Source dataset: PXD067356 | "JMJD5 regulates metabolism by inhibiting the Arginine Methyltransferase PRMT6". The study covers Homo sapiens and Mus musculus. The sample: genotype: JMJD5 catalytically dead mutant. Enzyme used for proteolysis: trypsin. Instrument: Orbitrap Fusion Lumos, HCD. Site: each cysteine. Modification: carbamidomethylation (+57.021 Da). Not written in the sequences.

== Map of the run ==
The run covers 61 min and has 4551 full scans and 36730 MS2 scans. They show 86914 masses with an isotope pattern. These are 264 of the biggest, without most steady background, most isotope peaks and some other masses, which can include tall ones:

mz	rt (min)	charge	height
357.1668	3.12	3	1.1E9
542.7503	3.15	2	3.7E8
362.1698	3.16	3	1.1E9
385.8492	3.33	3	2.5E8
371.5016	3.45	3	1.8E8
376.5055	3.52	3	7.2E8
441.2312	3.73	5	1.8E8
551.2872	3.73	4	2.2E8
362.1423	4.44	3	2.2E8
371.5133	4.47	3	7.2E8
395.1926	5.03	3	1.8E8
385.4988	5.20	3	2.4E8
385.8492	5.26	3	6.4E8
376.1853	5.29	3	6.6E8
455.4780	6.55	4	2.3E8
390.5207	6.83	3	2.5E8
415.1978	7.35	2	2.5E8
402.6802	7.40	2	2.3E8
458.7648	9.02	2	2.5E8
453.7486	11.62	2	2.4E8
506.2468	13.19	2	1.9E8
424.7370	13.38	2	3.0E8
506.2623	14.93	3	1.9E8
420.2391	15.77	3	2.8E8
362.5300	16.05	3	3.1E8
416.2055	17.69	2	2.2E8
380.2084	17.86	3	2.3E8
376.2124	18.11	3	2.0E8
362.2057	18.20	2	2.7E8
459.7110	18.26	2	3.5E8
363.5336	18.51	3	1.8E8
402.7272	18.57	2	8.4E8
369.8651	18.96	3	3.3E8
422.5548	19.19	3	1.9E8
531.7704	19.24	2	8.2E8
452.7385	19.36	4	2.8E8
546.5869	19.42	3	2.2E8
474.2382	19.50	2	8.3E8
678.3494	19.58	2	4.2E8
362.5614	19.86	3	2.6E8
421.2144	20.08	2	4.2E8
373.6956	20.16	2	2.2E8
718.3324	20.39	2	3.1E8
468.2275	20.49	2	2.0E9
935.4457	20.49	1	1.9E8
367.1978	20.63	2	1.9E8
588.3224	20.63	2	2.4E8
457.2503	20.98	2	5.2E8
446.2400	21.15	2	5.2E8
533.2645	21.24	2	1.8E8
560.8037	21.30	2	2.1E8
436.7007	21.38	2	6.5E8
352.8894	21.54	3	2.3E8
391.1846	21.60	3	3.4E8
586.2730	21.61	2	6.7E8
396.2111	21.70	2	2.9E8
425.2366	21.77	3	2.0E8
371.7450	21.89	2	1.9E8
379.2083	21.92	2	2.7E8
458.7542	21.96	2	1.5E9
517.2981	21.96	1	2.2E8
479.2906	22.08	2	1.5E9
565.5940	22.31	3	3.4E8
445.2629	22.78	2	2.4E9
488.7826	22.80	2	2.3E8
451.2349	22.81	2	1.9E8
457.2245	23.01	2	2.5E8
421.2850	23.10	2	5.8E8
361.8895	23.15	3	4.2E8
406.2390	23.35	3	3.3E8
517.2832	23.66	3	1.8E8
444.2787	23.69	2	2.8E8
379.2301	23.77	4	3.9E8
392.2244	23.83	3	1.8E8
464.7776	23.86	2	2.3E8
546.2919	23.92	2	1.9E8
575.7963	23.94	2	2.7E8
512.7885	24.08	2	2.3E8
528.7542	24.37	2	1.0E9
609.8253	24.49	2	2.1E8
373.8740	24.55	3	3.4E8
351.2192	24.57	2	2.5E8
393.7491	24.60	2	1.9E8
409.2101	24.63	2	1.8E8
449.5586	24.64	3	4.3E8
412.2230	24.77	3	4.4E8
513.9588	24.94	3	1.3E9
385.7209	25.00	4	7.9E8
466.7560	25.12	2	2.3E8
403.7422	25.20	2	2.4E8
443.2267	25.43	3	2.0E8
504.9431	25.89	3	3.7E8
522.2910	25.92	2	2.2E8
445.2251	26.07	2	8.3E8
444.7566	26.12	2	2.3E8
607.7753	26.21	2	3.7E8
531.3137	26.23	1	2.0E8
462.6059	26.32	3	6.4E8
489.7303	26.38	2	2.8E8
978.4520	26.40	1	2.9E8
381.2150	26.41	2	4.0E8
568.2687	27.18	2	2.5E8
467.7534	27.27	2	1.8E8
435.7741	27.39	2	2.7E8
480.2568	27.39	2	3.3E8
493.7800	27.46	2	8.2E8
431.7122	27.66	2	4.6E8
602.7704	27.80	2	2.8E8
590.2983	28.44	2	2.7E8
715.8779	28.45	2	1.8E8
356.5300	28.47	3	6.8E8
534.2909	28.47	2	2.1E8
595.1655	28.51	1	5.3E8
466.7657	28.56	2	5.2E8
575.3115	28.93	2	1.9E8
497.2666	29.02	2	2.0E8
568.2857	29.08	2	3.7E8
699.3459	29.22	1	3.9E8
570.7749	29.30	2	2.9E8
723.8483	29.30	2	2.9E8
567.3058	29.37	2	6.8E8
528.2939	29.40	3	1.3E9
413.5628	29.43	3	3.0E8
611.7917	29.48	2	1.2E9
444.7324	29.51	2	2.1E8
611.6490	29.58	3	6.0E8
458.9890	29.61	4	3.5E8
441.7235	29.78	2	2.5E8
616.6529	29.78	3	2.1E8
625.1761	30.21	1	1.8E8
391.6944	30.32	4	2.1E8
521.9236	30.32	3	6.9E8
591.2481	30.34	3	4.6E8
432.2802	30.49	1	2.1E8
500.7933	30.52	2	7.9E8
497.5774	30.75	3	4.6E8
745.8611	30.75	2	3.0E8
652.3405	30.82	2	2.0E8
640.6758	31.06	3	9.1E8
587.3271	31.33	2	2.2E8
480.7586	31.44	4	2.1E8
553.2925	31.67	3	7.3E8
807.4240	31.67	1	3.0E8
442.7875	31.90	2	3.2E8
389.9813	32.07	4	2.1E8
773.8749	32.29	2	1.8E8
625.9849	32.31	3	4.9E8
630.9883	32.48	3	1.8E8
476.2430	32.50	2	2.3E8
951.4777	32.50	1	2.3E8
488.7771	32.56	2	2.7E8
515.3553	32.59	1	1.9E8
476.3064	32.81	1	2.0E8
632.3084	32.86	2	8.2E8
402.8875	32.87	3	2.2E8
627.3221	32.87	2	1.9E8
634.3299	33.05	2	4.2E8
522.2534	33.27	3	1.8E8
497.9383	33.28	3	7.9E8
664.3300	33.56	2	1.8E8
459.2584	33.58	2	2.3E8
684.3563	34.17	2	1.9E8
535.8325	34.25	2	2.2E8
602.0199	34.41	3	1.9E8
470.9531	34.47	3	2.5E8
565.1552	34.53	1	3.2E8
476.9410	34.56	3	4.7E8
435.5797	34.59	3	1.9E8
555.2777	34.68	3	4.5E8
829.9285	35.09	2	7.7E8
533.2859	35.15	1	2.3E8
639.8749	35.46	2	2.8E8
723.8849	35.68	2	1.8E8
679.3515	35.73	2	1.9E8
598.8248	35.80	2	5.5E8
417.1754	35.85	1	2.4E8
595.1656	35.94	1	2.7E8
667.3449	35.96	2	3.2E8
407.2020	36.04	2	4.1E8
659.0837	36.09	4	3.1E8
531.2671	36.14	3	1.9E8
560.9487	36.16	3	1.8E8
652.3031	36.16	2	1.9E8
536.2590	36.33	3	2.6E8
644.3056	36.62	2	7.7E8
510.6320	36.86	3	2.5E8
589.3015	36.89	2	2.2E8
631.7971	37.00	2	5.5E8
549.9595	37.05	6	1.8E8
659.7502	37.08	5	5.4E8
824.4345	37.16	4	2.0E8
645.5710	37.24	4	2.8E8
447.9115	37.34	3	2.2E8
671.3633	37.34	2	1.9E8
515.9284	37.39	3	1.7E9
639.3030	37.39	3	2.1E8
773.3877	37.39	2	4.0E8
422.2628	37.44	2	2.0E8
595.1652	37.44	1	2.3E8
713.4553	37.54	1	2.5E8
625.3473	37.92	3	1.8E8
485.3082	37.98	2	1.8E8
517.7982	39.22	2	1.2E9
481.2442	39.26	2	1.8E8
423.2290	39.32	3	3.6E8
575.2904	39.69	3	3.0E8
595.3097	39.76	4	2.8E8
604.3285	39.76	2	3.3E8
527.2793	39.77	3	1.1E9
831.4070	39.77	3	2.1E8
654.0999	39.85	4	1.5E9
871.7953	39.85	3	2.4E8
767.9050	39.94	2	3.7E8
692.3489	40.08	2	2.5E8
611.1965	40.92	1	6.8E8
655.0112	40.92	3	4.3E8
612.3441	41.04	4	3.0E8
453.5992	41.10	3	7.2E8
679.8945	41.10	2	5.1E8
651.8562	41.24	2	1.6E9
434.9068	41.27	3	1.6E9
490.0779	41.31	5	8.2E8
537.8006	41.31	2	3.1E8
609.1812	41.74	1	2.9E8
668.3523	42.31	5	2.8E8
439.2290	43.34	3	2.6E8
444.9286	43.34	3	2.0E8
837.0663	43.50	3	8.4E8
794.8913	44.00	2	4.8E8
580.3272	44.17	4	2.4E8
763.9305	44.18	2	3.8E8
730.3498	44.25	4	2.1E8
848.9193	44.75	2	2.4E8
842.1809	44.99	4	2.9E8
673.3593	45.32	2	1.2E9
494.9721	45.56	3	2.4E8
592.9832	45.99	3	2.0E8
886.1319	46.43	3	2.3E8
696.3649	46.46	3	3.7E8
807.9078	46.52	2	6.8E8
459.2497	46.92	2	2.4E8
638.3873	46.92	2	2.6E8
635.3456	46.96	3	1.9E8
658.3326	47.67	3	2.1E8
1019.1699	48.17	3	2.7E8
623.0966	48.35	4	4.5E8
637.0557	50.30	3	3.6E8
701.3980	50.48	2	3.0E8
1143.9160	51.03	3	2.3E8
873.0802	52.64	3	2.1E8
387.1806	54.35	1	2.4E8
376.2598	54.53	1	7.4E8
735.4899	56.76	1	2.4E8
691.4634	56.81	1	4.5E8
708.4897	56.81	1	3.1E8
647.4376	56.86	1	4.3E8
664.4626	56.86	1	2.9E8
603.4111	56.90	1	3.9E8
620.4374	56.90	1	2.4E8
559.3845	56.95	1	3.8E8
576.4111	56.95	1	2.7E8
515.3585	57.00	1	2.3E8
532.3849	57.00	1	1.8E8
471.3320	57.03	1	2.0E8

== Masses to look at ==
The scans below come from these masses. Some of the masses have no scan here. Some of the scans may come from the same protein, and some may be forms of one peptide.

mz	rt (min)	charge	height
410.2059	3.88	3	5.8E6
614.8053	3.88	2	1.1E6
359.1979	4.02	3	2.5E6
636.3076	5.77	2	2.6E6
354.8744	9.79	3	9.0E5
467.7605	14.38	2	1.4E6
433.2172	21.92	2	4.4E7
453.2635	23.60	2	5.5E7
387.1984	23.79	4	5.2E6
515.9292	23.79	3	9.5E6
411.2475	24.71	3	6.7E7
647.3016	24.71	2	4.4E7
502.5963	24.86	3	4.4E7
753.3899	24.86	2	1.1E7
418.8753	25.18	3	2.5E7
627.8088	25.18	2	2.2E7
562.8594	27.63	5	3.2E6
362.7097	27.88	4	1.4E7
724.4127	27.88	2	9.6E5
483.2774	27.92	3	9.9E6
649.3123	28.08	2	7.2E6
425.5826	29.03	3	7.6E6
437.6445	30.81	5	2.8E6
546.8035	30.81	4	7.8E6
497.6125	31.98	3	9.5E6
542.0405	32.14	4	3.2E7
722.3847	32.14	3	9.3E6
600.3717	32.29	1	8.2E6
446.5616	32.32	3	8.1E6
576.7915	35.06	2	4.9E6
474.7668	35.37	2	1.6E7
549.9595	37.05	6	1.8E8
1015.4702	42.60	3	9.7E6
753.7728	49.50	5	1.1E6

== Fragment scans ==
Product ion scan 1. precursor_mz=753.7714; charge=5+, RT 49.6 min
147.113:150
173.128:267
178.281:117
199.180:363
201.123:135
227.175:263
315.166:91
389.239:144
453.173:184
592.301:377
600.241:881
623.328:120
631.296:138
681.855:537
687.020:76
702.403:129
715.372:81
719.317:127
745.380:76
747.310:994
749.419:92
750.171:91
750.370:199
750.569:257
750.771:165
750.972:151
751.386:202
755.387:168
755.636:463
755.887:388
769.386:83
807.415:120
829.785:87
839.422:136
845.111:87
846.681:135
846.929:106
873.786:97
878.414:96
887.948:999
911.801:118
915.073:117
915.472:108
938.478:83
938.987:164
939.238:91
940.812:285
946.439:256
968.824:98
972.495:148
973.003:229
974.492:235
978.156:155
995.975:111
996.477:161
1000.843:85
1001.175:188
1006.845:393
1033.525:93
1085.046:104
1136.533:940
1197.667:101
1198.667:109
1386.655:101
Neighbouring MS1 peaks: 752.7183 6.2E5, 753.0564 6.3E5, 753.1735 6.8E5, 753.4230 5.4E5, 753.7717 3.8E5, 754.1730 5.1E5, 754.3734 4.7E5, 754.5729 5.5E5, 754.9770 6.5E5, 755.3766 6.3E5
Proposed peptide: HGEEFFPTSNSLLHGTHVPSTEEIDRMVIDLEK 90%
Source protein: Pre-mRNA-splicing factor SYF2 (SYF2, O95926)
Ion assignments:
y(1) 147.113
y(3) 389.239
y(12)(2+) 745.380
y(14)(2+) 839.422
y(15)(2+) 887.948
y(15)(3+) 592.301
y(19)(2+) 1085.046
y(20)(3+) 769.386
y(23)(3+) 873.786
y(24)(3+) 911.801
y(25)(3+) 940.812
y(26)(3+) 974.492
y(27)(3+) 1006.845
b(4) 453.173
b(5) 600.241
b(6) 747.310
b(17)(2+) 946.439
b(17)(3+) 631.296
b(18)(2+) 995.975
a(6) 719.317
precursor-H2O(5+) 750.171
precursor-NH3(5+) 750.370
int(SL-CO) 173.128
int(LL-CO) 199.180
int(SL) 201.123
int(LL) 227.175
int(NSL) 315.166
precursor-NH3(5+) isotope 750.569
precursor-NH3(5+) 2nd isotope 750.771
precursor-NH3(5+) 3rd isotope 750.972
b(18)(2+) isotope 996.477

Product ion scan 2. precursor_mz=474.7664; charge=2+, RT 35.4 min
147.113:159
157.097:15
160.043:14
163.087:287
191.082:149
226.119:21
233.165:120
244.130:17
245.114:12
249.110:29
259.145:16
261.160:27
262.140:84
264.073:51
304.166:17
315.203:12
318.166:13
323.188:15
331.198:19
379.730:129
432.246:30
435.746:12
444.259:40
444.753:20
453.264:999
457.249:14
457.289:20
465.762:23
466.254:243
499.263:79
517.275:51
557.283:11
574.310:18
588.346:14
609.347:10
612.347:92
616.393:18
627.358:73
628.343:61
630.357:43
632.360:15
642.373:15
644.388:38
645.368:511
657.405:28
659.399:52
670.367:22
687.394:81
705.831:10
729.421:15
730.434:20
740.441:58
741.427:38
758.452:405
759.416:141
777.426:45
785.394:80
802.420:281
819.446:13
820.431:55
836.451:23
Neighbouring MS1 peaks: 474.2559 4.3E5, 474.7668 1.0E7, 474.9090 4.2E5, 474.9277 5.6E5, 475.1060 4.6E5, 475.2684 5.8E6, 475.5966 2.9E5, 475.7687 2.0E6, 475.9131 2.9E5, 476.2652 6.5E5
Proposed peptide: [+43.0058]-FLGRGLDK 90%
Source protein: Insulin receptor substrate 4 (IRS4, O14654)
Ion assignments:
y(1) 147.113
y(2) 262.140
y(4) 432.246
y(5) 588.346
y(6) 645.368
y(6)(2+) 323.188
y(7) 758.452
y(7)(2+) 379.730
b(1) 191.082
b(2) 304.166
b(4)(2+) 259.145
b(5) 574.310
b(6) 687.394
b(7) 802.420
y(2)-H2O 244.130
y(2)-NH3 245.114
y(6)-H2O 627.358
y(6)-NH3 628.343
y(7)-H2O 740.441
y(7)-NH3 741.427
b(5)-NH3 557.283
b(6)-NH3 670.367
b(7)-NH3 785.394
a(1) 163.087
a(6) 659.399
precursor-H2O(2+) 465.762
precursor-NH3(2+) 466.254

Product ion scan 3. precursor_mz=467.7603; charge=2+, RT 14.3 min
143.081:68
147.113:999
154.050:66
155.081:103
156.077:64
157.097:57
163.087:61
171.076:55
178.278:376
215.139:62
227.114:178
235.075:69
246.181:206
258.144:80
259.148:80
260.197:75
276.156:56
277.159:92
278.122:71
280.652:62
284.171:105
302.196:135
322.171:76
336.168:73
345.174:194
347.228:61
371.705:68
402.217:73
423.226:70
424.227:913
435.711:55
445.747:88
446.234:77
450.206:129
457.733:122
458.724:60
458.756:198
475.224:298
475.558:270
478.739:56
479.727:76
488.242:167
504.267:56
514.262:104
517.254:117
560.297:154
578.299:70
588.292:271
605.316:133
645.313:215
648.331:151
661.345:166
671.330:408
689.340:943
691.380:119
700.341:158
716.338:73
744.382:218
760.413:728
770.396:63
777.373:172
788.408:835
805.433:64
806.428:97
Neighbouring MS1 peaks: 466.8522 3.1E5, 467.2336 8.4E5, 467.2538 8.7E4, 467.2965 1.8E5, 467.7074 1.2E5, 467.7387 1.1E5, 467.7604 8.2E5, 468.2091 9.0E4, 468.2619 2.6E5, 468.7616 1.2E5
Proposed peptide: SRICATVK 99%
Source protein: Spindle and kinetochore-associated protein 2 (SKA2, Q8WVK7)
Ion assignments:
y(1) 147.113
y(2) 246.181
y(3) 347.228
y(5) 578.299
y(6) 691.380
b(4) 517.254
b(5) 588.292
b(6) 689.340
b(6)(2+) 345.174
b(7) 788.408
b(2)-NH3 227.114
b(6)-H2O 671.330
b(6)-H2O(2+) 336.168
b(7)-H2O 770.396
a(5) 560.297
a(6) 661.345
a(7) 760.413
precursor-H2O(2+) 458.756

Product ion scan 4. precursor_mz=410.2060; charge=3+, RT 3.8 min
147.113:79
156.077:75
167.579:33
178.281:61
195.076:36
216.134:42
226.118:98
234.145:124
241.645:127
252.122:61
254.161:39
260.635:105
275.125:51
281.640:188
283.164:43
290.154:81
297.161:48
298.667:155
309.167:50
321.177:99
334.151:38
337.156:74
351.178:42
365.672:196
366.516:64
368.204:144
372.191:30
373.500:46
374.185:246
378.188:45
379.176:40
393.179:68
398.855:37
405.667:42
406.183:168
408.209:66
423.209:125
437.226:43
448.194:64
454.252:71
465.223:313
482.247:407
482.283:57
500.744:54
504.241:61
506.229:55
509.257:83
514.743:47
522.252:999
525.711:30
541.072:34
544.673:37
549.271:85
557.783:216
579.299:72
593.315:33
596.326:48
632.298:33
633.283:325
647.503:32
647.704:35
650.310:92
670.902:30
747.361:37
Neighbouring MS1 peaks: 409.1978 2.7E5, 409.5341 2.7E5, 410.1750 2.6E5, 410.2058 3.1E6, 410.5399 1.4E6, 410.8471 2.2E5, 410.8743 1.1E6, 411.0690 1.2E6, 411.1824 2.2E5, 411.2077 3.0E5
Proposed peptide: NPRNPQGGSSSK 99%
Source protein: Insulin receptor substrate 4 (IRS4, O14654)
Ion assignments:
y(1) 147.113
y(2) 234.145
y(3) 321.177
y(4) 408.209
y(6) 522.252
y(7) 650.310
y(8) 747.361
y(8)(2+) 374.185
y(10)(2+) 509.257
y(11)(2+) 557.783
y(11)(3+) 372.191
b(3) 368.204
b(4) 482.247
b(5) 579.299
b(5)(2+) 290.154
y(2)-H2O 216.134
y(6)-H2O 504.241
y(7)-H2O 632.298
y(7)-NH3 633.283
y(8)-NH3(2+) 365.672
y(10)-NH3(2+) 500.744
y(11)-NH3(2+) 549.271
b(2)-NH3 195.076
b(3)-NH3 351.178
b(5)-NH3(2+) 281.640
a(4) 454.252
int(PQ) 226.118
int(PR) 254.161
int(PRNPQ) 593.315

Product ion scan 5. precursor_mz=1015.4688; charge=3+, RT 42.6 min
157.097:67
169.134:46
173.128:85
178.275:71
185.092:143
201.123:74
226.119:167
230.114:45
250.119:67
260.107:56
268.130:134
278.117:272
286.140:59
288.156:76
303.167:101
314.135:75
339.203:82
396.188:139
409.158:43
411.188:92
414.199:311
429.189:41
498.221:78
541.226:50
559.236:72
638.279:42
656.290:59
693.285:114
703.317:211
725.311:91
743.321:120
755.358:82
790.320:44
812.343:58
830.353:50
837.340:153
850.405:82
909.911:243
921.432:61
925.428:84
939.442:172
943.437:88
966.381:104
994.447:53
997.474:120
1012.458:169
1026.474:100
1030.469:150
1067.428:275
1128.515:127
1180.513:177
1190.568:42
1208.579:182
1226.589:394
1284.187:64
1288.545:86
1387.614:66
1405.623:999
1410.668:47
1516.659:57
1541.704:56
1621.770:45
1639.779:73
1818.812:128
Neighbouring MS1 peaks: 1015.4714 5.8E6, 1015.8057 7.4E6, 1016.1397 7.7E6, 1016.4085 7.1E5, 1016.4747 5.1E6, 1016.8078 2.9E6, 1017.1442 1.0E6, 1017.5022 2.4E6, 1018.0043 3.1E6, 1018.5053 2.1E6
Proposed peptide: SLSPSPESSASPVPSTQPQLTEGSHFMCV 99%
Source protein: Pleckstrin homology domain-containing family A member 5 (PLEKHA5, Q9HAU0)
Ion assignments:
y(2) 278.117
y(3) 409.158
y(5) 693.285
y(7) 837.340
y(8) 966.381
y(9) 1067.428
y(10) 1180.513
y(12) 1405.623
y(12)(2+) 703.317
y(16) 1818.812
y(16)(2+) 909.911
b(2) 201.123
b(3) 288.156
b(10) 943.437
b(11) 1030.469
b(13) 1226.589
b(15) 1410.668
b(17) 1639.779
y(2)-H2O 260.107
y(12)-H2O 1387.614
y(13)-NH3 1516.659
b(10)-H2O 925.428
b(11)-H2O 1012.458
b(13)-H2O 1208.579
b(17)-H2O 1621.770
a(2) 173.128
int(SP-CO) 157.097
int(SP) 185.092
int(QP) 226.119
int(TQ) 230.114
int(PST-H2O) 268.130
int(PST) 286.140
int(SPE) 314.135
int(PQL) 339.203
int(PSPE) 411.188
int(PSTQ) 414.199
int(GSHF) 429.189
int(PSPES) 498.221
int(PESSAS) 559.236

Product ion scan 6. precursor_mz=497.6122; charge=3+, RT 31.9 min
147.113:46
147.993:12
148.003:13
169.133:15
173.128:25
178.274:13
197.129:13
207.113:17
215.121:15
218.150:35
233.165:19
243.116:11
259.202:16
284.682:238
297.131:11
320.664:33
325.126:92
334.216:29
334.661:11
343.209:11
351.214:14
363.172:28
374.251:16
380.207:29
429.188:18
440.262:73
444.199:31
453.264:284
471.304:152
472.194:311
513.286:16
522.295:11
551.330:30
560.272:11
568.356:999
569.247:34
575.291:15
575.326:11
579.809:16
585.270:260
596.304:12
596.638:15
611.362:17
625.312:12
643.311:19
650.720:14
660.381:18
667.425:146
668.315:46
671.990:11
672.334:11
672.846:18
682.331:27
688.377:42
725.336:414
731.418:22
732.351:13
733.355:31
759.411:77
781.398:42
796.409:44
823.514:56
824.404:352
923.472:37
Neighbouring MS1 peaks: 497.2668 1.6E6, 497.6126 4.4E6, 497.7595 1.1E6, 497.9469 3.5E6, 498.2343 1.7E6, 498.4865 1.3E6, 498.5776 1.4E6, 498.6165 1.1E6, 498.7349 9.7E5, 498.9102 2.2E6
Proposed peptide: [+43.0058]-GSHFPVGVVPPRAK 85%
Source protein: Pleckstrin homology domain-containing family A member 5 (PLEKHA5, Q9HAU0)
Ion assignments:
y(1) 147.113
y(2) 218.150
y(3) 374.251
y(4) 471.304
y(5) 568.356
y(5)(2+) 284.682
y(6) 667.425
y(6)(2+) 334.216
y(8) 823.514
b(3) 325.126
b(4) 472.194
b(5) 569.247
b(6) 668.315
b(6)(2+) 334.661
b(7) 725.336
b(7)(2+) 363.172
b(8) 824.404
b(9) 923.472
y(5)-NH3 551.330
a(3) 297.131
a(4) 444.199
a(8) 796.409
int(PV-CO) 169.133
int(PV) 197.129
int(PPR) 351.214

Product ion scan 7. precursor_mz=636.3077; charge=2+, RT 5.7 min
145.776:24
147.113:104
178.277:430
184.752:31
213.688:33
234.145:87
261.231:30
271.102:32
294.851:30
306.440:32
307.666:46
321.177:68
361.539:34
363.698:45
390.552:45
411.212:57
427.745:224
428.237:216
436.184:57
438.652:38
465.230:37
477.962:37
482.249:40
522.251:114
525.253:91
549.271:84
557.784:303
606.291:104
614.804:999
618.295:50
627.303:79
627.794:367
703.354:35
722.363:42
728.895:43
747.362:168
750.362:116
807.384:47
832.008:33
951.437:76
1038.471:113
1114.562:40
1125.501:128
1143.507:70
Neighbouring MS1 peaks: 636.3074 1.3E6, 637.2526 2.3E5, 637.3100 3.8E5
Against scan 4, the neutral mass is about 43.00 Da heavier. Recurring here: scan 4's y(1), y(2), y(3), y(6), y(8) and y(11)(2+). Moved by the same mass: that scan's b(3) to 411.212, b(4) to 525.253.
Proposed peptide: [+43.0058]-NPRNPQGGSSSK 90%
Source protein: Insulin receptor substrate 4 (IRS4, O14654)
Ion assignments:
y(1) 147.113
y(2) 234.145
y(3) 321.177
y(5) 465.230
y(6) 522.251
y(8) 747.362
y(11) 1114.562
y(11)(2+) 557.784
b(3) 411.212
b(4) 525.253
b(6) 750.362
b(7) 807.384
b(9) 951.437
b(10) 1038.471
b(11) 1125.501
y(11)-NH3(2+) 549.271
a(6) 722.363
precursor-H2O(2+) 627.303
precursor-NH3(2+) 627.794

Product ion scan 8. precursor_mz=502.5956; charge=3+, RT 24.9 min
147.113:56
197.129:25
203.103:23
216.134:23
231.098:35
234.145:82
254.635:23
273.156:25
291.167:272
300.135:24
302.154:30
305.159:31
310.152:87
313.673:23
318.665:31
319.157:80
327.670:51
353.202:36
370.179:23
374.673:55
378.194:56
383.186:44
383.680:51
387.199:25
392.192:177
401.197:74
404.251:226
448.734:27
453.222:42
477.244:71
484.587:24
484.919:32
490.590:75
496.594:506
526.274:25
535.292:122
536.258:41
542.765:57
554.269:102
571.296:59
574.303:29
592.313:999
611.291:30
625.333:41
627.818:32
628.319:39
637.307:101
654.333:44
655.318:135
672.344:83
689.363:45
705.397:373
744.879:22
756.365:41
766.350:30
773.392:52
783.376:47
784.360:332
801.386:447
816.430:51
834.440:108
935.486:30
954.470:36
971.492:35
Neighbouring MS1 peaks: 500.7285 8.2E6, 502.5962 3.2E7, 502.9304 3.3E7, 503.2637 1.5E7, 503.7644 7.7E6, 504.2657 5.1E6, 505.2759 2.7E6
Proposed peptide: QQRGTTEIGMIGSK 99%
Source protein: Pleckstrin homology domain-containing family A member 5 (PLEKHA5, Q9HAU0)
Ion assignments:
y(1) 147.113
y(2) 234.145
y(3) 291.167
y(4) 404.251
y(5) 535.292
y(6) 592.313
y(7) 705.397
y(7)(2+) 353.202
y(8) 834.440
y(9) 935.486
y(12)(2+) 625.333
y(13)(2+) 689.363
b(5) 571.296
b(6) 672.344
b(7) 801.386
b(7)(2+) 401.197
b(9) 971.492
y(2)-H2O 216.134
y(3)-H2O 273.156
y(6)-H2O 574.303
y(8)-H2O 816.430
b(4)-NH3 453.222
b(5)-NH3 554.269
b(6)-H2O 654.333
b(6)-NH3 655.318
b(6)-H2O(2+) 327.670
b(7)-H2O 783.376
b(7)-NH3 784.360
b(7)-H2O(2+) 392.192
b(8)-H2O(2+) 448.734
b(9)-NH3 954.470
b(9)-H2O(2+) 477.244
b(10)-H2O(2+) 542.765
b(12)-H2O(2+) 627.818
a(7) 773.392
precursor-H2O(3+) 496.594
int(TT) 203.103
int(TE) 231.098
int(IGM) 302.154
b(12)-H2O(2+) isotope 628.319

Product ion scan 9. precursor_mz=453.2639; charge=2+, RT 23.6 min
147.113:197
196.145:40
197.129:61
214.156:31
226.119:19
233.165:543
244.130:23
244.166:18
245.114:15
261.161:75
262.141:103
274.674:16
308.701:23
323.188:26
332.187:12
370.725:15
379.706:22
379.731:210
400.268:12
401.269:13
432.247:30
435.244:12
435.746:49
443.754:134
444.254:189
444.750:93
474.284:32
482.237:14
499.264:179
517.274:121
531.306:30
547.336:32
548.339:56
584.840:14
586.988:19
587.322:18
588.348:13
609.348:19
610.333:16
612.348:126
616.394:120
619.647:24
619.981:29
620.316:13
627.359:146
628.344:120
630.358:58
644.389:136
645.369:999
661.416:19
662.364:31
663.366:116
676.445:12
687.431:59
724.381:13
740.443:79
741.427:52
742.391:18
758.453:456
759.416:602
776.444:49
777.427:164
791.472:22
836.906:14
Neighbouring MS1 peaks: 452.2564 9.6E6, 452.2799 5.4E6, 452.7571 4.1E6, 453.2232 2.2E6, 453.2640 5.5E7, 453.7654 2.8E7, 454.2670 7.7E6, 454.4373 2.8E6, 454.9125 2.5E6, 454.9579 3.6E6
Relative to scan 2, the neutral mass is about 43.00 Da lighter. Recurring here: that scan's y(1), y(2), y(4), y(5), y(6), y(6)(2+), y(7) and y(7)(2+). Shifted by that mass: that scan's b(2) to 261.161, b(5) to 531.306, b(6) to 644.389, b(7) to 759.416.
Proposed peptide: FLGRGLDK 99%
Source protein: Insulin receptor substrate 4 (IRS4, O14654)
Ion assignments:
y(1) 147.113
y(2) 262.141
y(4) 432.247
y(5) 588.348
y(6) 645.369
y(6)(2+) 323.188
y(7) 758.453
y(7)(2+) 379.731
b(2) 261.161
b(4) 474.284
b(5) 531.306
b(6) 644.389
b(7) 759.416
y(2)-H2O 244.130
y(2)-NH3 245.114
y(6)-NH3 628.344
y(7)-H2O 740.443
y(7)-NH3 741.427
y(7)-H2O(2+) 370.725
b(6)-NH3 627.359
b(7)-NH3 742.391
a(2) 233.165
a(6) 616.394
precursor-NH3(2+) 444.750

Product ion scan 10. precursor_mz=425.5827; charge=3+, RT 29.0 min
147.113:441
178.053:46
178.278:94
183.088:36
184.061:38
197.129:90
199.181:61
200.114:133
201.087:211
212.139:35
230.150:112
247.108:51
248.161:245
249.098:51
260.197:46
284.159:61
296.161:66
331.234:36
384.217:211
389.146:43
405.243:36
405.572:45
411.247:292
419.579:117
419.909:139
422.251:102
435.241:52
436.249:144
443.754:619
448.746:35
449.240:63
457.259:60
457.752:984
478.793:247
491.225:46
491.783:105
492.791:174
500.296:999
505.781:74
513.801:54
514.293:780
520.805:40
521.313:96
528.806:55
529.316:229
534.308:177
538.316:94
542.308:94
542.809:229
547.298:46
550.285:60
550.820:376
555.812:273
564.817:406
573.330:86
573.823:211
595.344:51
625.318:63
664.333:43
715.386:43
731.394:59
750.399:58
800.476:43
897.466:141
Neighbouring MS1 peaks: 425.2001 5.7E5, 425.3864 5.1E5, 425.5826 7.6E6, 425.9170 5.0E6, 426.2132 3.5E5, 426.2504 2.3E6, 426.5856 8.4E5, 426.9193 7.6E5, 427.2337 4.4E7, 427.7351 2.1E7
Proposed peptide: [+43.0058]-RPNRLSFITK 85%
Source protein: Insulin receptor substrate 4 (IRS4, O14654)
Ion assignments:
y(1) 147.113
y(2) 248.161
y(5) 595.344
y(9)(2+) 538.316
b(1) 200.114
b(4)(2+) 284.159
b(6)(2+) 384.217
b(7)(2+) 457.752
b(8)(2+) 514.293
b(9)(2+) 564.817
y(2)-H2O 230.150
y(9)-H2O(2+) 529.316
b(4)-NH3 550.285
b(6)-NH3 750.399
b(7)-NH3 897.466
b(7)-H2O(2+) 448.746
b(7)-NH3(2+) 449.240
b(8)-NH3(2+) 505.781
b(9)-H2O(2+) 555.812
precursor-H2O(3+) 419.579
precursor-NH3(3+) 419.909
int(PNRLSF) 715.386

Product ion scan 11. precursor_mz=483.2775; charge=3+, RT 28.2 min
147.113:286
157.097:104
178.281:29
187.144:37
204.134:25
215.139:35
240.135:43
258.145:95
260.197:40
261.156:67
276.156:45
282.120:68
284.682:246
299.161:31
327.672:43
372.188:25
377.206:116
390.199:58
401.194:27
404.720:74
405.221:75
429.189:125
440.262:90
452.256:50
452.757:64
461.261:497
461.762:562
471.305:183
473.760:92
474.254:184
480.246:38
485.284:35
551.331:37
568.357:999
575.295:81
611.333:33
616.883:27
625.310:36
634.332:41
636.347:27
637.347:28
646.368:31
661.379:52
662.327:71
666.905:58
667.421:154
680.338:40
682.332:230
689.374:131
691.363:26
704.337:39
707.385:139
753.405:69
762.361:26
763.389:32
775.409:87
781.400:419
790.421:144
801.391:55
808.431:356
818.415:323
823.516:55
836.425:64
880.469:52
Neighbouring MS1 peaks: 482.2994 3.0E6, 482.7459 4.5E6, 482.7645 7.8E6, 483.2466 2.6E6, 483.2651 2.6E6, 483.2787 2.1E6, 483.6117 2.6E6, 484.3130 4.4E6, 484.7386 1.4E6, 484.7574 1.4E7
Relative to scan 6, the neutral mass is about 43.00 Da lighter. Shared peaks include scan 6's y(1), y(4), y(5), y(5)(2+), y(6) and y(8). Shifted by that mass: that scan's b(3) to 282.120, b(4) to 429.189, b(6) to 625.310, b(7) to 682.332, b(8) to 781.400.
Proposed peptide: GSHFPVGVVPPRAK 99%
Source protein: Pleckstrin homology domain-containing family A member 5 (PLEKHA5, Q9HAU0)
Ion assignments:
y(1) 147.113
y(4) 471.305
y(5) 568.357
y(5)(2+) 284.682
y(6) 667.421
y(8) 823.516
b(3) 282.120
b(4) 429.189
b(6) 625.310
b(7) 682.332
b(8) 781.400
b(9) 880.469
y(5)-NH3 551.331
b(8)-H2O 763.389
a(4) 401.194
a(8) 753.405

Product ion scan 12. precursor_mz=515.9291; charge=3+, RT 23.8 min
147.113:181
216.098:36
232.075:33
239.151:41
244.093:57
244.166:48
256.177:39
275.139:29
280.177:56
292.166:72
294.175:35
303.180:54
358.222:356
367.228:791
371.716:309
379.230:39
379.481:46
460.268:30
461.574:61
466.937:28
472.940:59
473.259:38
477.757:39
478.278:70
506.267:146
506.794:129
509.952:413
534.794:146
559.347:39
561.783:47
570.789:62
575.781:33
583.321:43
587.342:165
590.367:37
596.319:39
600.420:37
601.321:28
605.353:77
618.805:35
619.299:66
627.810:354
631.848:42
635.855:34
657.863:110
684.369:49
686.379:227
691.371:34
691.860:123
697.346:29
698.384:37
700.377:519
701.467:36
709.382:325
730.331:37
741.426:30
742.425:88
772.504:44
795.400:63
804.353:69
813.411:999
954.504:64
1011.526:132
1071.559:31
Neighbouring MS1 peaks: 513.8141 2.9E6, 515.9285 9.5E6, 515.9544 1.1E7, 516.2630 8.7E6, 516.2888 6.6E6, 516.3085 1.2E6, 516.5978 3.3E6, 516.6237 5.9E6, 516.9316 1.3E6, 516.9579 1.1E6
Proposed peptide: YKNEGPDYRLYK 99%
Source protein: Pleckstrin homology domain-containing family A member 5 (PLEKHA5, Q9HAU0)
Ion assignments:
y(1) 147.113
y(5) 742.425
y(5)(2+) 371.716
y(7) 954.504
y(7)(2+) 477.757
y(8) 1011.526
y(8)(2+) 506.267
y(9)(2+) 570.789
y(10)(2+) 627.810
y(11)(2+) 691.860
y(11)(3+) 461.574
b(2) 292.166
b(7) 804.353
b(10)(2+) 618.805
y(9)-H2O(2+) 561.783
y(10)-NH3(2+) 619.299
b(2)-NH3 275.139
int(YRLY) 596.319

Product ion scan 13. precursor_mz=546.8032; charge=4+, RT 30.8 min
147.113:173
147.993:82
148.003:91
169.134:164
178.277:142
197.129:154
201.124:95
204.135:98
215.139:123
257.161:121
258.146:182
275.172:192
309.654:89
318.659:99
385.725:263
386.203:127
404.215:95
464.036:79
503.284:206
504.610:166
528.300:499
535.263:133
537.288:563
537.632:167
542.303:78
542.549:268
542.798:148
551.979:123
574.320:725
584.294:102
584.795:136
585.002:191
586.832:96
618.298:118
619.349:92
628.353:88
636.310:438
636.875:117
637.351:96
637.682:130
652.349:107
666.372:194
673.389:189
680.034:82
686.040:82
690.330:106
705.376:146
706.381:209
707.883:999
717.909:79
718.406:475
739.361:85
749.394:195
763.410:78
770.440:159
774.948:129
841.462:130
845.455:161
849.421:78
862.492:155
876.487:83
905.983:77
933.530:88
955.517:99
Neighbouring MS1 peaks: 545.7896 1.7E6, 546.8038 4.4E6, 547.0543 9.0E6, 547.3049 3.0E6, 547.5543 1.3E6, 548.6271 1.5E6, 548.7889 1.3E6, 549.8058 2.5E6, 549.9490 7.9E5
Proposed peptide: SRYQTLYARFKPVAVEQK 99%
Source protein: Spindle and kinetochore-associated protein 2 (SKA2, Q8WVK7)
Ion assignments:
y(1) 147.113
y(2) 275.172
y(3) 404.215
y(4) 503.284
y(5) 574.320
y(6) 673.389
y(7) 770.440
y(7)(2+) 385.725
y(11)(2+) 636.875
y(12)(2+) 718.406
y(13)(2+) 774.948
b(4) 535.263
b(5) 636.310
b(5)(2+) 318.659
b(6) 749.394
b(11)(2+) 707.883
b(12)(3+) 504.610
b(13)(3+) 537.632
b(14)(2+) 841.462
b(16)(2+) 955.517
b(16)(3+) 637.351
b(17)(3+) 680.034
y(2)-H2O 257.161
y(2)-NH3 258.146
y(3)-H2O 386.203
b(5)-H2O 618.298
b(5)-H2O(2+) 309.654
precursor-H2O(4+) 542.303
precursor-NH3(4+) 542.549
int(PV-CO) 169.134
int(PV) 197.129
int(TL) 215.139
precursor-NH3(4+) isotope 542.798
b(16)(3+) isotope 637.682

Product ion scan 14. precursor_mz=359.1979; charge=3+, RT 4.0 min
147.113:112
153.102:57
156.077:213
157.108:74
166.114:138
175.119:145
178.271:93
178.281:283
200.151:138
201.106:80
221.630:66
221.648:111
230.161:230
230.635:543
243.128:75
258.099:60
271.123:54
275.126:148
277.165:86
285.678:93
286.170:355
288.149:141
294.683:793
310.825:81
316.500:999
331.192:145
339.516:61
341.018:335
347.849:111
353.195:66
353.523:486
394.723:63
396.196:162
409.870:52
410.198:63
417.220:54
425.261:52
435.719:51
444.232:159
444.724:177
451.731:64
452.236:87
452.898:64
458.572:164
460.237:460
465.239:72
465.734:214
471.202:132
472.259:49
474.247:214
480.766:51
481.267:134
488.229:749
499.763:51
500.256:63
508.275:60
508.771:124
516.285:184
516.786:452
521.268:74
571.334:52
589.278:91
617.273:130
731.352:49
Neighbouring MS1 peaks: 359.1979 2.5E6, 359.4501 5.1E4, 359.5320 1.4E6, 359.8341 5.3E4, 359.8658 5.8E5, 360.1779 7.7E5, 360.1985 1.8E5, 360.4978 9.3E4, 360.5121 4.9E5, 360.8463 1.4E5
Proposed peptide: RMAEERRK 98%
Source protein: Microfibrillar-associated protein 1 (MFAP1, P55081) (or a close relative)
Ion assignments:
y(1) 147.113
y(3)(2+) 230.161
y(4)(2+) 294.683
y(6)(2+) 394.723
b(2) 288.149
b(4) 488.229
b(5) 617.273
b(7)(2+) 465.239
y(3)-NH3(2+) 221.648
y(4)-NH3 571.334
y(4)-H2O(2+) 285.678
y(4)-NH3(2+) 286.170
y(7)-NH3(2+) 451.731
b(2)-NH3 271.123
b(4)-NH3 471.202
a(3) 331.192
a(4) 460.237
a(5) 589.278
precursor-H2O(3+) 353.195
precursor-NH3(3+) 353.523

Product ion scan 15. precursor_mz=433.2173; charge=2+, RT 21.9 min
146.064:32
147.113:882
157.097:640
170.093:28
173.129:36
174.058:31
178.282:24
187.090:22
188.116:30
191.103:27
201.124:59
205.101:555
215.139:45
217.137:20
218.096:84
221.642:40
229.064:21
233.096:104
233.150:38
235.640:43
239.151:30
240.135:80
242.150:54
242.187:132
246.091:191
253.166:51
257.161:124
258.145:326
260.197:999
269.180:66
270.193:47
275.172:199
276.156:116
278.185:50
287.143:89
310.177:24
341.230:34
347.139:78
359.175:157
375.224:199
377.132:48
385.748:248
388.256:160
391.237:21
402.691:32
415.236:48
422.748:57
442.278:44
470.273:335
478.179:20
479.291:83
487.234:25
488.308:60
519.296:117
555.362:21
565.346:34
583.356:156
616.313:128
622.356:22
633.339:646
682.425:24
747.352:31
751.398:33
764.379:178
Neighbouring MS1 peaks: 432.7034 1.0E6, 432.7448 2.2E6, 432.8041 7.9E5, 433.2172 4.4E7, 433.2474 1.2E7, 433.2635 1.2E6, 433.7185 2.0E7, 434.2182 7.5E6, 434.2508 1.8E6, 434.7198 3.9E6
Proposed peptide: TMNMIQK 99%
Source protein: Spindle and kinetochore-associated protein 2 (SKA2, Q8WVK7)
Ion assignments:
y(1) 147.113
y(2) 275.172
y(3) 388.256
y(4) 519.296
y(5) 633.339
y(6) 764.379
b(2) 233.096
b(3) 347.139
b(4) 478.179
y(2)-H2O 257.161
y(2)-NH3 258.145
y(5)-NH3 616.313
y(6)-NH3 747.352
a(2) 205.101
int(MN-CO) 218.096
int(IQ) 242.150
int(MN) 246.091
int(NMI) 359.175
int(MNM) 377.132
int(NMIQ) 487.234

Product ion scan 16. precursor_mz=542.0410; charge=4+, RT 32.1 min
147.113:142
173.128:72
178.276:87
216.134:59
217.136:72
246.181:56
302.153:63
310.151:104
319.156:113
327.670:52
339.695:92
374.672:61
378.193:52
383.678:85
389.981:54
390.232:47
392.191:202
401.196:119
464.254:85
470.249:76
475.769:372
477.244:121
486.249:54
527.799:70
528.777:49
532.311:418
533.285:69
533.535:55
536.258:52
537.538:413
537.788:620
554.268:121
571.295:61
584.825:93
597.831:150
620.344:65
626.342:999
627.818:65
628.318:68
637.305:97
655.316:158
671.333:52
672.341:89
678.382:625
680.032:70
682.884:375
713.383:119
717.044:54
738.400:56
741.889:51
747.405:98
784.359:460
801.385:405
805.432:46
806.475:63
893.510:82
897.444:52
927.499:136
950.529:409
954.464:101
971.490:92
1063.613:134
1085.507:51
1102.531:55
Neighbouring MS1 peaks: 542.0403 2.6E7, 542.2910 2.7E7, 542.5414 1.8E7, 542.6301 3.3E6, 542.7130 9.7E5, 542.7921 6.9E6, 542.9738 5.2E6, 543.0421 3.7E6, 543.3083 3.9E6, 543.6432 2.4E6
Compared with scan 8, this peptide measures about 659.37 Da heavier. Recurring here: scan 8's b(5), b(6), b(7), b(7)(2+), b(9) and y(1). Moved by the same mass, divided by the ion's charge: scan 8's y(2) to 893.510 (y(8) here), y(3) to 950.529 (y(9) here), y(4) to 1063.613 (y(10) here), y(7)(2+) to 682.884 (y(13)(2+) here).
Proposed peptide: QQRGTTEIGMIGSKPFSTVK 99%
Source protein: Pleckstrin homology domain-containing family A member 5 (PLEKHA5, Q9HAU0)
Ion assignments:
y(1) 147.113
y(2) 246.181
y(6) 678.382
y(6)(2+) 339.695
y(7) 806.475
y(8) 893.510
y(9) 950.529
y(9)(2+) 475.769
y(10) 1063.613
y(10)(2+) 532.311
y(11)(2+) 597.831
y(12)(2+) 626.342
y(13)(2+) 682.884
y(14)(2+) 747.405
b(4) 470.249
b(5) 571.295
b(6) 672.341
b(7) 801.385
b(7)(2+) 401.196
b(9) 971.490
b(9)(2+) 486.249
b(10) 1102.531
y(14)-H2O(2+) 738.400
b(5)-NH3 554.268
b(6)-NH3 655.316
b(6)-H2O(2+) 327.670
b(7)-NH3 784.359
b(7)-H2O(2+) 392.191
b(8)-NH3 897.444
b(9)-NH3 954.464
b(9)-H2O(2+) 477.244
b(10)-NH3 1085.507
b(12)-H2O(2+) 627.818
b(13)-H2O(2+) 671.333
precursor-H2O(4+) 537.538
precursor-NH3(4+) 537.788
int(SK) 216.134
int(IGM) 302.153
b(12)-H2O(2+) isotope 628.318

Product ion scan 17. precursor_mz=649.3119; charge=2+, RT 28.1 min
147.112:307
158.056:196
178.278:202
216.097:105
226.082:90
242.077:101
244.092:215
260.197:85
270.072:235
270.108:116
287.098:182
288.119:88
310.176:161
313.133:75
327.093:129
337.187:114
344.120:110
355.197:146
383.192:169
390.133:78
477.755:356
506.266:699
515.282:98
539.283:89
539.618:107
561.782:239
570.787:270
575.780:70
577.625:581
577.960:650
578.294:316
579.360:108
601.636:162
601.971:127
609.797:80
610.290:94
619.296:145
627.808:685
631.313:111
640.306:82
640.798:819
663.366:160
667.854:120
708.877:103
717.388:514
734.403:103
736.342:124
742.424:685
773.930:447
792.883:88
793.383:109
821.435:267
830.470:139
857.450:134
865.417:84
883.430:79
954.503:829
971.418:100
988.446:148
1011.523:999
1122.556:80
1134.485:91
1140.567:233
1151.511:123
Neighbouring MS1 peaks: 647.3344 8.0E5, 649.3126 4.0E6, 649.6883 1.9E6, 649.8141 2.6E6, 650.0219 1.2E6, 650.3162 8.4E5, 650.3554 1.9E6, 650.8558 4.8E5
Compared with scan 12, this peptide measures about 248.16 Da lighter. Recurring here: that scan's y(1), y(5), y(7), y(7)(2+), y(8), y(8)(2+) and y(9)(2+).
Proposed peptide: [+43.0058]-NEGPDYRLYK 70%
Source protein: Pleckstrin homology domain-containing family A member 5 (PLEKHA5, Q9HAU0), if the peptide is right
Ion assignments:
y(1) 147.112
y(2) 310.176
y(4) 579.360
y(5) 742.424
y(6) 857.450
y(7) 954.503
y(7)(2+) 477.755
y(8) 1011.523
y(8)(2+) 506.266
y(9) 1140.567
y(9)(2+) 570.787
b(1) 158.056
b(2) 287.098
b(3) 344.120
b(8) 988.446
b(9) 1151.511
y(9)-H2O 1122.556
y(9)-H2O(2+) 561.782
b(2)-NH3 270.072
b(3)-NH3 327.093
b(8)-NH3 971.418
b(9)-NH3 1134.485
precursor-H2O(2+) 640.306
precursor-NH3(2+) 640.798
int(GPD) 270.108

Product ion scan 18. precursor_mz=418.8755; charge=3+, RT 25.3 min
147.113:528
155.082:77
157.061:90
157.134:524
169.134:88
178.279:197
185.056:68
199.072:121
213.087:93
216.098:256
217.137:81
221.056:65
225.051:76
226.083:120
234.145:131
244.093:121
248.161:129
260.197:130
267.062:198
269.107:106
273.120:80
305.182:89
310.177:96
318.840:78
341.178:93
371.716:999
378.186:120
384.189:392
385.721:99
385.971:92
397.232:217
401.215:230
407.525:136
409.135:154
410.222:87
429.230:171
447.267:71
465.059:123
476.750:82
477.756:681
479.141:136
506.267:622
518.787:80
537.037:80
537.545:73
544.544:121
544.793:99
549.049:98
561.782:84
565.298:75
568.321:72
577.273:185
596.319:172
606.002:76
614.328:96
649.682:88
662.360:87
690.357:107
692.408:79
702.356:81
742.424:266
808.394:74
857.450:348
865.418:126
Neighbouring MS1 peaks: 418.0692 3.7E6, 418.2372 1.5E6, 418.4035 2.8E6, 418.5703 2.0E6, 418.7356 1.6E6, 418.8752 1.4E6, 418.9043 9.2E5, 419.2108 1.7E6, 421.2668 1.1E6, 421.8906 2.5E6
Against scan 12, this peptide measures about 291.16 Da lighter. Shared peaks include that scan's y(1), y(5), y(5)(2+), y(7)(2+) and y(8)(2+).
Proposed peptide: NEGPDYRLYK 99%
Source protein: Pleckstrin homology domain-containing family A member 5 (PLEKHA5, Q9HAU0)
Ion assignments:
y(1) 147.113
y(2) 310.177
y(5) 742.424
y(5)(2+) 371.716
y(6) 857.450
y(6)(2+) 429.230
y(7)(2+) 477.756
y(7)(3+) 318.840
y(8)(2+) 506.267
b(2) 244.093
y(9)-H2O(2+) 561.782
b(2)-H2O 226.083
a(2) 216.098
a(3) 273.120
int(GP) 155.082
int(PD) 213.087
int(YRLY) 596.319
int(PDYRLY) 808.394

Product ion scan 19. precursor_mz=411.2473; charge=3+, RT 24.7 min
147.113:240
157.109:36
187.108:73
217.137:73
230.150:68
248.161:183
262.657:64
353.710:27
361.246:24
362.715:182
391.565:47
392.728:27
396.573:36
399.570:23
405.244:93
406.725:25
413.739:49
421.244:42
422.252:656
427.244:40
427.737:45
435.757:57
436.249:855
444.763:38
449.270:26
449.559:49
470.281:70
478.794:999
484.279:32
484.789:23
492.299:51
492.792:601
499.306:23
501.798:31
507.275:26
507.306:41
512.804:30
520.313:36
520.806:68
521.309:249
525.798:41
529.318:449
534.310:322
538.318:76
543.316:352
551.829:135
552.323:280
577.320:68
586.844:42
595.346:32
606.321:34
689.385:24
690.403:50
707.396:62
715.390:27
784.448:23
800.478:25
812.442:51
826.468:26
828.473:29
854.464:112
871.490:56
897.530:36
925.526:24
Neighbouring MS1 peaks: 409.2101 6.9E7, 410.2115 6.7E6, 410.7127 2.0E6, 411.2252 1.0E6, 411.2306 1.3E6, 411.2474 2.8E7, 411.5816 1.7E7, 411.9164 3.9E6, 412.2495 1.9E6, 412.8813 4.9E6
Compared with scan 10, this peptide measures about 43.01 Da lighter. Recurring here: that scan's y(1), y(2), y(5) and y(9)(2+). Shifted by that mass, divided by the ion's charge: that scan's b(4)(2+) to 262.657, b(6)(2+) to 362.715, b(7)(2+) to 436.249, b(8)(2+) to 492.792, b(9)(2+) to 543.316.
Proposed peptide: RPNRLSFITK 99%
Source protein: Insulin receptor substrate 4 (IRS4, O14654)
Ion assignments:
y(1) 147.113
y(2) 248.161
y(3) 361.246
y(5) 595.346
y(9)(2+) 538.318
b(4)(2+) 262.657
b(6)(2+) 362.715
b(7) 871.490
b(7)(2+) 436.249
b(8)(2+) 492.792
b(9)(2+) 543.316
y(2)-H2O 230.150
y(9)-H2O(2+) 529.318
b(4)-NH3 507.275
b(6)-NH3 707.396
b(6)-H2O(2+) 353.710
b(7)-NH3 854.464
b(7)-H2O(2+) 427.244
b(7)-NH3(2+) 427.737
b(8)-NH3(2+) 484.279
b(9)-H2O(2+) 534.310
precursor-H2O(3+) 405.244
int(PNRLSF) 715.390

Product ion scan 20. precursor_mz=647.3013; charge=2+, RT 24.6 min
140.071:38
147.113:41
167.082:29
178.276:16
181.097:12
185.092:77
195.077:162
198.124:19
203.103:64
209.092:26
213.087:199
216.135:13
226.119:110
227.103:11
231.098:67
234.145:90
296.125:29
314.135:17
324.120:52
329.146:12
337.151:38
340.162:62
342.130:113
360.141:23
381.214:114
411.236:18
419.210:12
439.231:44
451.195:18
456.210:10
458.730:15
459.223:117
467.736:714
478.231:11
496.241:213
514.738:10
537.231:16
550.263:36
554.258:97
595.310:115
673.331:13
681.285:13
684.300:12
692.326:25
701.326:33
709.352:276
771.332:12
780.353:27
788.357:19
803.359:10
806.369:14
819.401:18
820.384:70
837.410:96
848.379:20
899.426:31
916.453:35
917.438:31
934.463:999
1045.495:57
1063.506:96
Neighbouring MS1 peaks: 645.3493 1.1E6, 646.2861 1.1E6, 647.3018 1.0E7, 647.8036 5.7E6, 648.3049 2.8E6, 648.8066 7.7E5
Proposed peptide: ETEPQNVDFSK 99%
Source protein: Pleckstrin homology domain-containing family A member 5 (PLEKHA5, Q9HAU0)
Ion assignments:
y(1) 147.113
y(2) 234.145
y(3) 381.214
y(4) 496.241
y(5) 595.310
y(6) 709.352
y(7) 837.410
y(7)(2+) 419.210
y(8) 934.463
y(8)(2+) 467.736
y(9) 1063.506
b(2) 231.098
b(3) 360.141
y(2)-H2O 216.135
y(4)-H2O 478.231
y(6)-NH3 692.326
y(7)-H2O 819.401
y(7)-NH3 820.384
y(8)-H2O 916.453
y(8)-NH3 917.438
y(8)-H2O(2+) 458.730
y(8)-NH3(2+) 459.223
y(9)-H2O 1045.495
b(2)-H2O 213.087
b(3)-H2O 342.130
b(6)-H2O 681.285
b(7)-H2O 780.353
a(2) 203.103
int(PQ-CO) 198.124
int(EP-H2O) 209.092
int(PQ) 226.119
int(EP) 227.103
int(NVD) 329.146
int(PQN) 340.162
int(PQNV) 439.231
int(TEPQ) 456.210
int(PQNVD) 554.258
int(PQNVDF) 701.326

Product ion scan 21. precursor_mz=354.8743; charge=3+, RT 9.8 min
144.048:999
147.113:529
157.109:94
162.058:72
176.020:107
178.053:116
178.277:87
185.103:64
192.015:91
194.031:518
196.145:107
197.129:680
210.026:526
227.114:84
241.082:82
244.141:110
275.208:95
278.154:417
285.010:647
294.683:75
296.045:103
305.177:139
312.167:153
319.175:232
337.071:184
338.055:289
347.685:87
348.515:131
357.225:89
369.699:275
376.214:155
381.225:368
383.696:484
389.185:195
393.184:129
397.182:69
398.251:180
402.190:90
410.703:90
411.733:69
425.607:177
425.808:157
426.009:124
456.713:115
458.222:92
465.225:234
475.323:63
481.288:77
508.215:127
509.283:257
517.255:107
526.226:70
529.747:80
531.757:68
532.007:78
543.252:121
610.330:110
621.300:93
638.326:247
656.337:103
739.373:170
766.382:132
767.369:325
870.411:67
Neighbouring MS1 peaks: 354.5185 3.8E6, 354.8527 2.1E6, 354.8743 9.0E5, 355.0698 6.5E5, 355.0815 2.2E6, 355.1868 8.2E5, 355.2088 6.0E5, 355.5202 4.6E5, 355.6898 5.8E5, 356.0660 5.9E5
Against scan 3, the neutral mass is about 128.10 Da heavier. Recurring here: that scan's b(4) and y(1). Moved by the same mass: scan 3's y(3) to 475.323 (y(4) here).
Proposed peptide: SRICATVKK 90%
Source protein: Spindle and kinetochore-associated protein 2 (SKA2, Q8WVK7)
Ion assignments:
y(1) 147.113
y(2) 275.208
y(4) 475.323
b(2) 244.141
b(3) 357.225
b(4) 517.255
b(2)-NH3 227.114

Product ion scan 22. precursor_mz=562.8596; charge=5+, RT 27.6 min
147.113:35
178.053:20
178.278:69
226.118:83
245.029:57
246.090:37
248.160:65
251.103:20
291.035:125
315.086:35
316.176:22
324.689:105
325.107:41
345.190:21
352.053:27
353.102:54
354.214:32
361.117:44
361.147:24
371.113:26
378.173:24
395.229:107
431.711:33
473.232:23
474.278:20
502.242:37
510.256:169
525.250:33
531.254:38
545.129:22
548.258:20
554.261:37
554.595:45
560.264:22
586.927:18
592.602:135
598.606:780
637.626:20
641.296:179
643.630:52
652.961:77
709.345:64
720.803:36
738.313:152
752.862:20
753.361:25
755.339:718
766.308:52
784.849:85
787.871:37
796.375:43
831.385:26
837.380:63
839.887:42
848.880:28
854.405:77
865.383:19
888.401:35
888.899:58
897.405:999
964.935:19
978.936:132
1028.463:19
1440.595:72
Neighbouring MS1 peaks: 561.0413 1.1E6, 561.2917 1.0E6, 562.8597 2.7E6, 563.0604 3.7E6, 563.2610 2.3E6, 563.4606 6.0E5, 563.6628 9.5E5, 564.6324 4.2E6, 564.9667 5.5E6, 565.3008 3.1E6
Proposed peptide: PQKPTHEQREADSSSDYVNMDFTK 99%
Source protein: Insulin receptor substrate 4 (IRS4, O14654)
Ion assignments:
y(1) 147.113
y(2) 248.160
y(3) 395.229
y(4) 510.256
y(5) 641.296
y(6) 755.339
y(6)(2+) 378.173
y(7) 854.405
b(2) 226.118
b(3) 354.214
b(6)(2+) 345.190
b(12)(2+) 709.345
b(12)(3+) 473.232
b(13)(2+) 752.862
b(13)(3+) 502.242
b(14)(2+) 796.375
b(14)(3+) 531.254
b(15)(2+) 839.887
b(15)(3+) 560.264
b(16)(2+) 897.405
b(16)(3+) 598.606
b(17)(2+) 978.936
b(17)(3+) 652.961
b(18)(2+) 1028.463
y(6)-NH3 738.313
y(7)-NH3 837.380
b(15)-NH3(2+) 831.385
b(16)-H2O(2+) 888.401
b(16)-NH3(2+) 888.899
int(NM) 246.090
int(NMD) 361.117
b(13)(2+) isotope 753.361

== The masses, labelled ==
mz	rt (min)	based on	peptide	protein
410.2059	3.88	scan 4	NPRNPQGGSSSK	IRS4
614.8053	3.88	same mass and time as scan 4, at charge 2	NPRNPQGGSSSK	IRS4
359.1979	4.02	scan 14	RMAEERRK	MFAP1 (or a close relative)
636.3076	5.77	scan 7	[+43.0058]-NPRNPQGGSSSK	IRS4
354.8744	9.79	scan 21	SRICATVKK	SKA2
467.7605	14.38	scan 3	SRICATVK	SKA2
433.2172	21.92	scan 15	TMNMIQK	SKA2
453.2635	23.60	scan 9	FLGRGLDK	IRS4
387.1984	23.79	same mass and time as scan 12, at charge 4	YKNEGPDYRLYK	PLEKHA5
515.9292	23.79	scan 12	YKNEGPDYRLYK	PLEKHA5
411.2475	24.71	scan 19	RPNRLSFITK	IRS4
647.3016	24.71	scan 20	ETEPQNVDFSK	PLEKHA5
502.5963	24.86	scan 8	QQRGTTEIGMIGSK	PLEKHA5
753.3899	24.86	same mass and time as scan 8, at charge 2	QQRGTTEIGMIGSK	PLEKHA5
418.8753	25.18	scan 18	NEGPDYRLYK	PLEKHA5
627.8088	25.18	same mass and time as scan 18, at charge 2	NEGPDYRLYK	PLEKHA5
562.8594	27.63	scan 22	PQKPTHEQREADSSSDYVNMDFTK	IRS4
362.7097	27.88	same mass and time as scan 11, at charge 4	GSHFPVGVVPPRAK	PLEKHA5
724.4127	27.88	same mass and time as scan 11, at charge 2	GSHFPVGVVPPRAK	PLEKHA5
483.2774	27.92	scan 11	GSHFPVGVVPPRAK	PLEKHA5
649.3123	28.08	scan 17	[+43.0058]-NEGPDYRLYK (uncertain)	PLEKHA5, if the peptide is right
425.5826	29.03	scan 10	[+43.0058]-RPNRLSFITK	IRS4
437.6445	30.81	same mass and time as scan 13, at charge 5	SRYQTLYARFKPVAVEQK	SKA2
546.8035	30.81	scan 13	SRYQTLYARFKPVAVEQK	SKA2
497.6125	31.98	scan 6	[+43.0058]-GSHFPVGVVPPRAK	PLEKHA5
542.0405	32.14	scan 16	QQRGTTEIGMIGSKPFSTVK	PLEKHA5
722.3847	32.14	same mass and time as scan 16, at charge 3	QQRGTTEIGMIGSKPFSTVK	PLEKHA5
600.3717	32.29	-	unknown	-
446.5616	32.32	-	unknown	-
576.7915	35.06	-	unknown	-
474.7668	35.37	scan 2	[+43.0058]-FLGRGLDK	IRS4
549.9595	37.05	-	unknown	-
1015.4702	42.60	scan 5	SLSPSPESSASPVPSTQPQLTEGSHFMCV	PLEKHA5
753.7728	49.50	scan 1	HGEEFFPTSNSLLHGTHVPSTEEIDRMVIDLEK	SYF2

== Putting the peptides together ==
- Scans 2, 4, 7, 9, 10, 19 and 22: 4 peptides of Insulin receptor substrate 4 (IRS4, O14654). These scans cover residues 792-803, 836-843, 888-897 and 905-928 of its 1257 residues.
- Scans 3, 13, 15 and 21: 4 peptides of Spindle and kinetochore-associated protein 2 (SKA2, Q8WVK7). These scans cover residues 55-72 and 76-91 of its 121 residues.
- Scans 5, 6, 8, 11, 12, 16, 18 and 20: 7 peptides of Pleckstrin homology domain-containing family A member 5 (PLEKHA5, Q9HAU0). These scans cover residues 777-808, 841-854, 984-994 and 1088-1116 of its 1116 residues. Scan 17 may belong here too.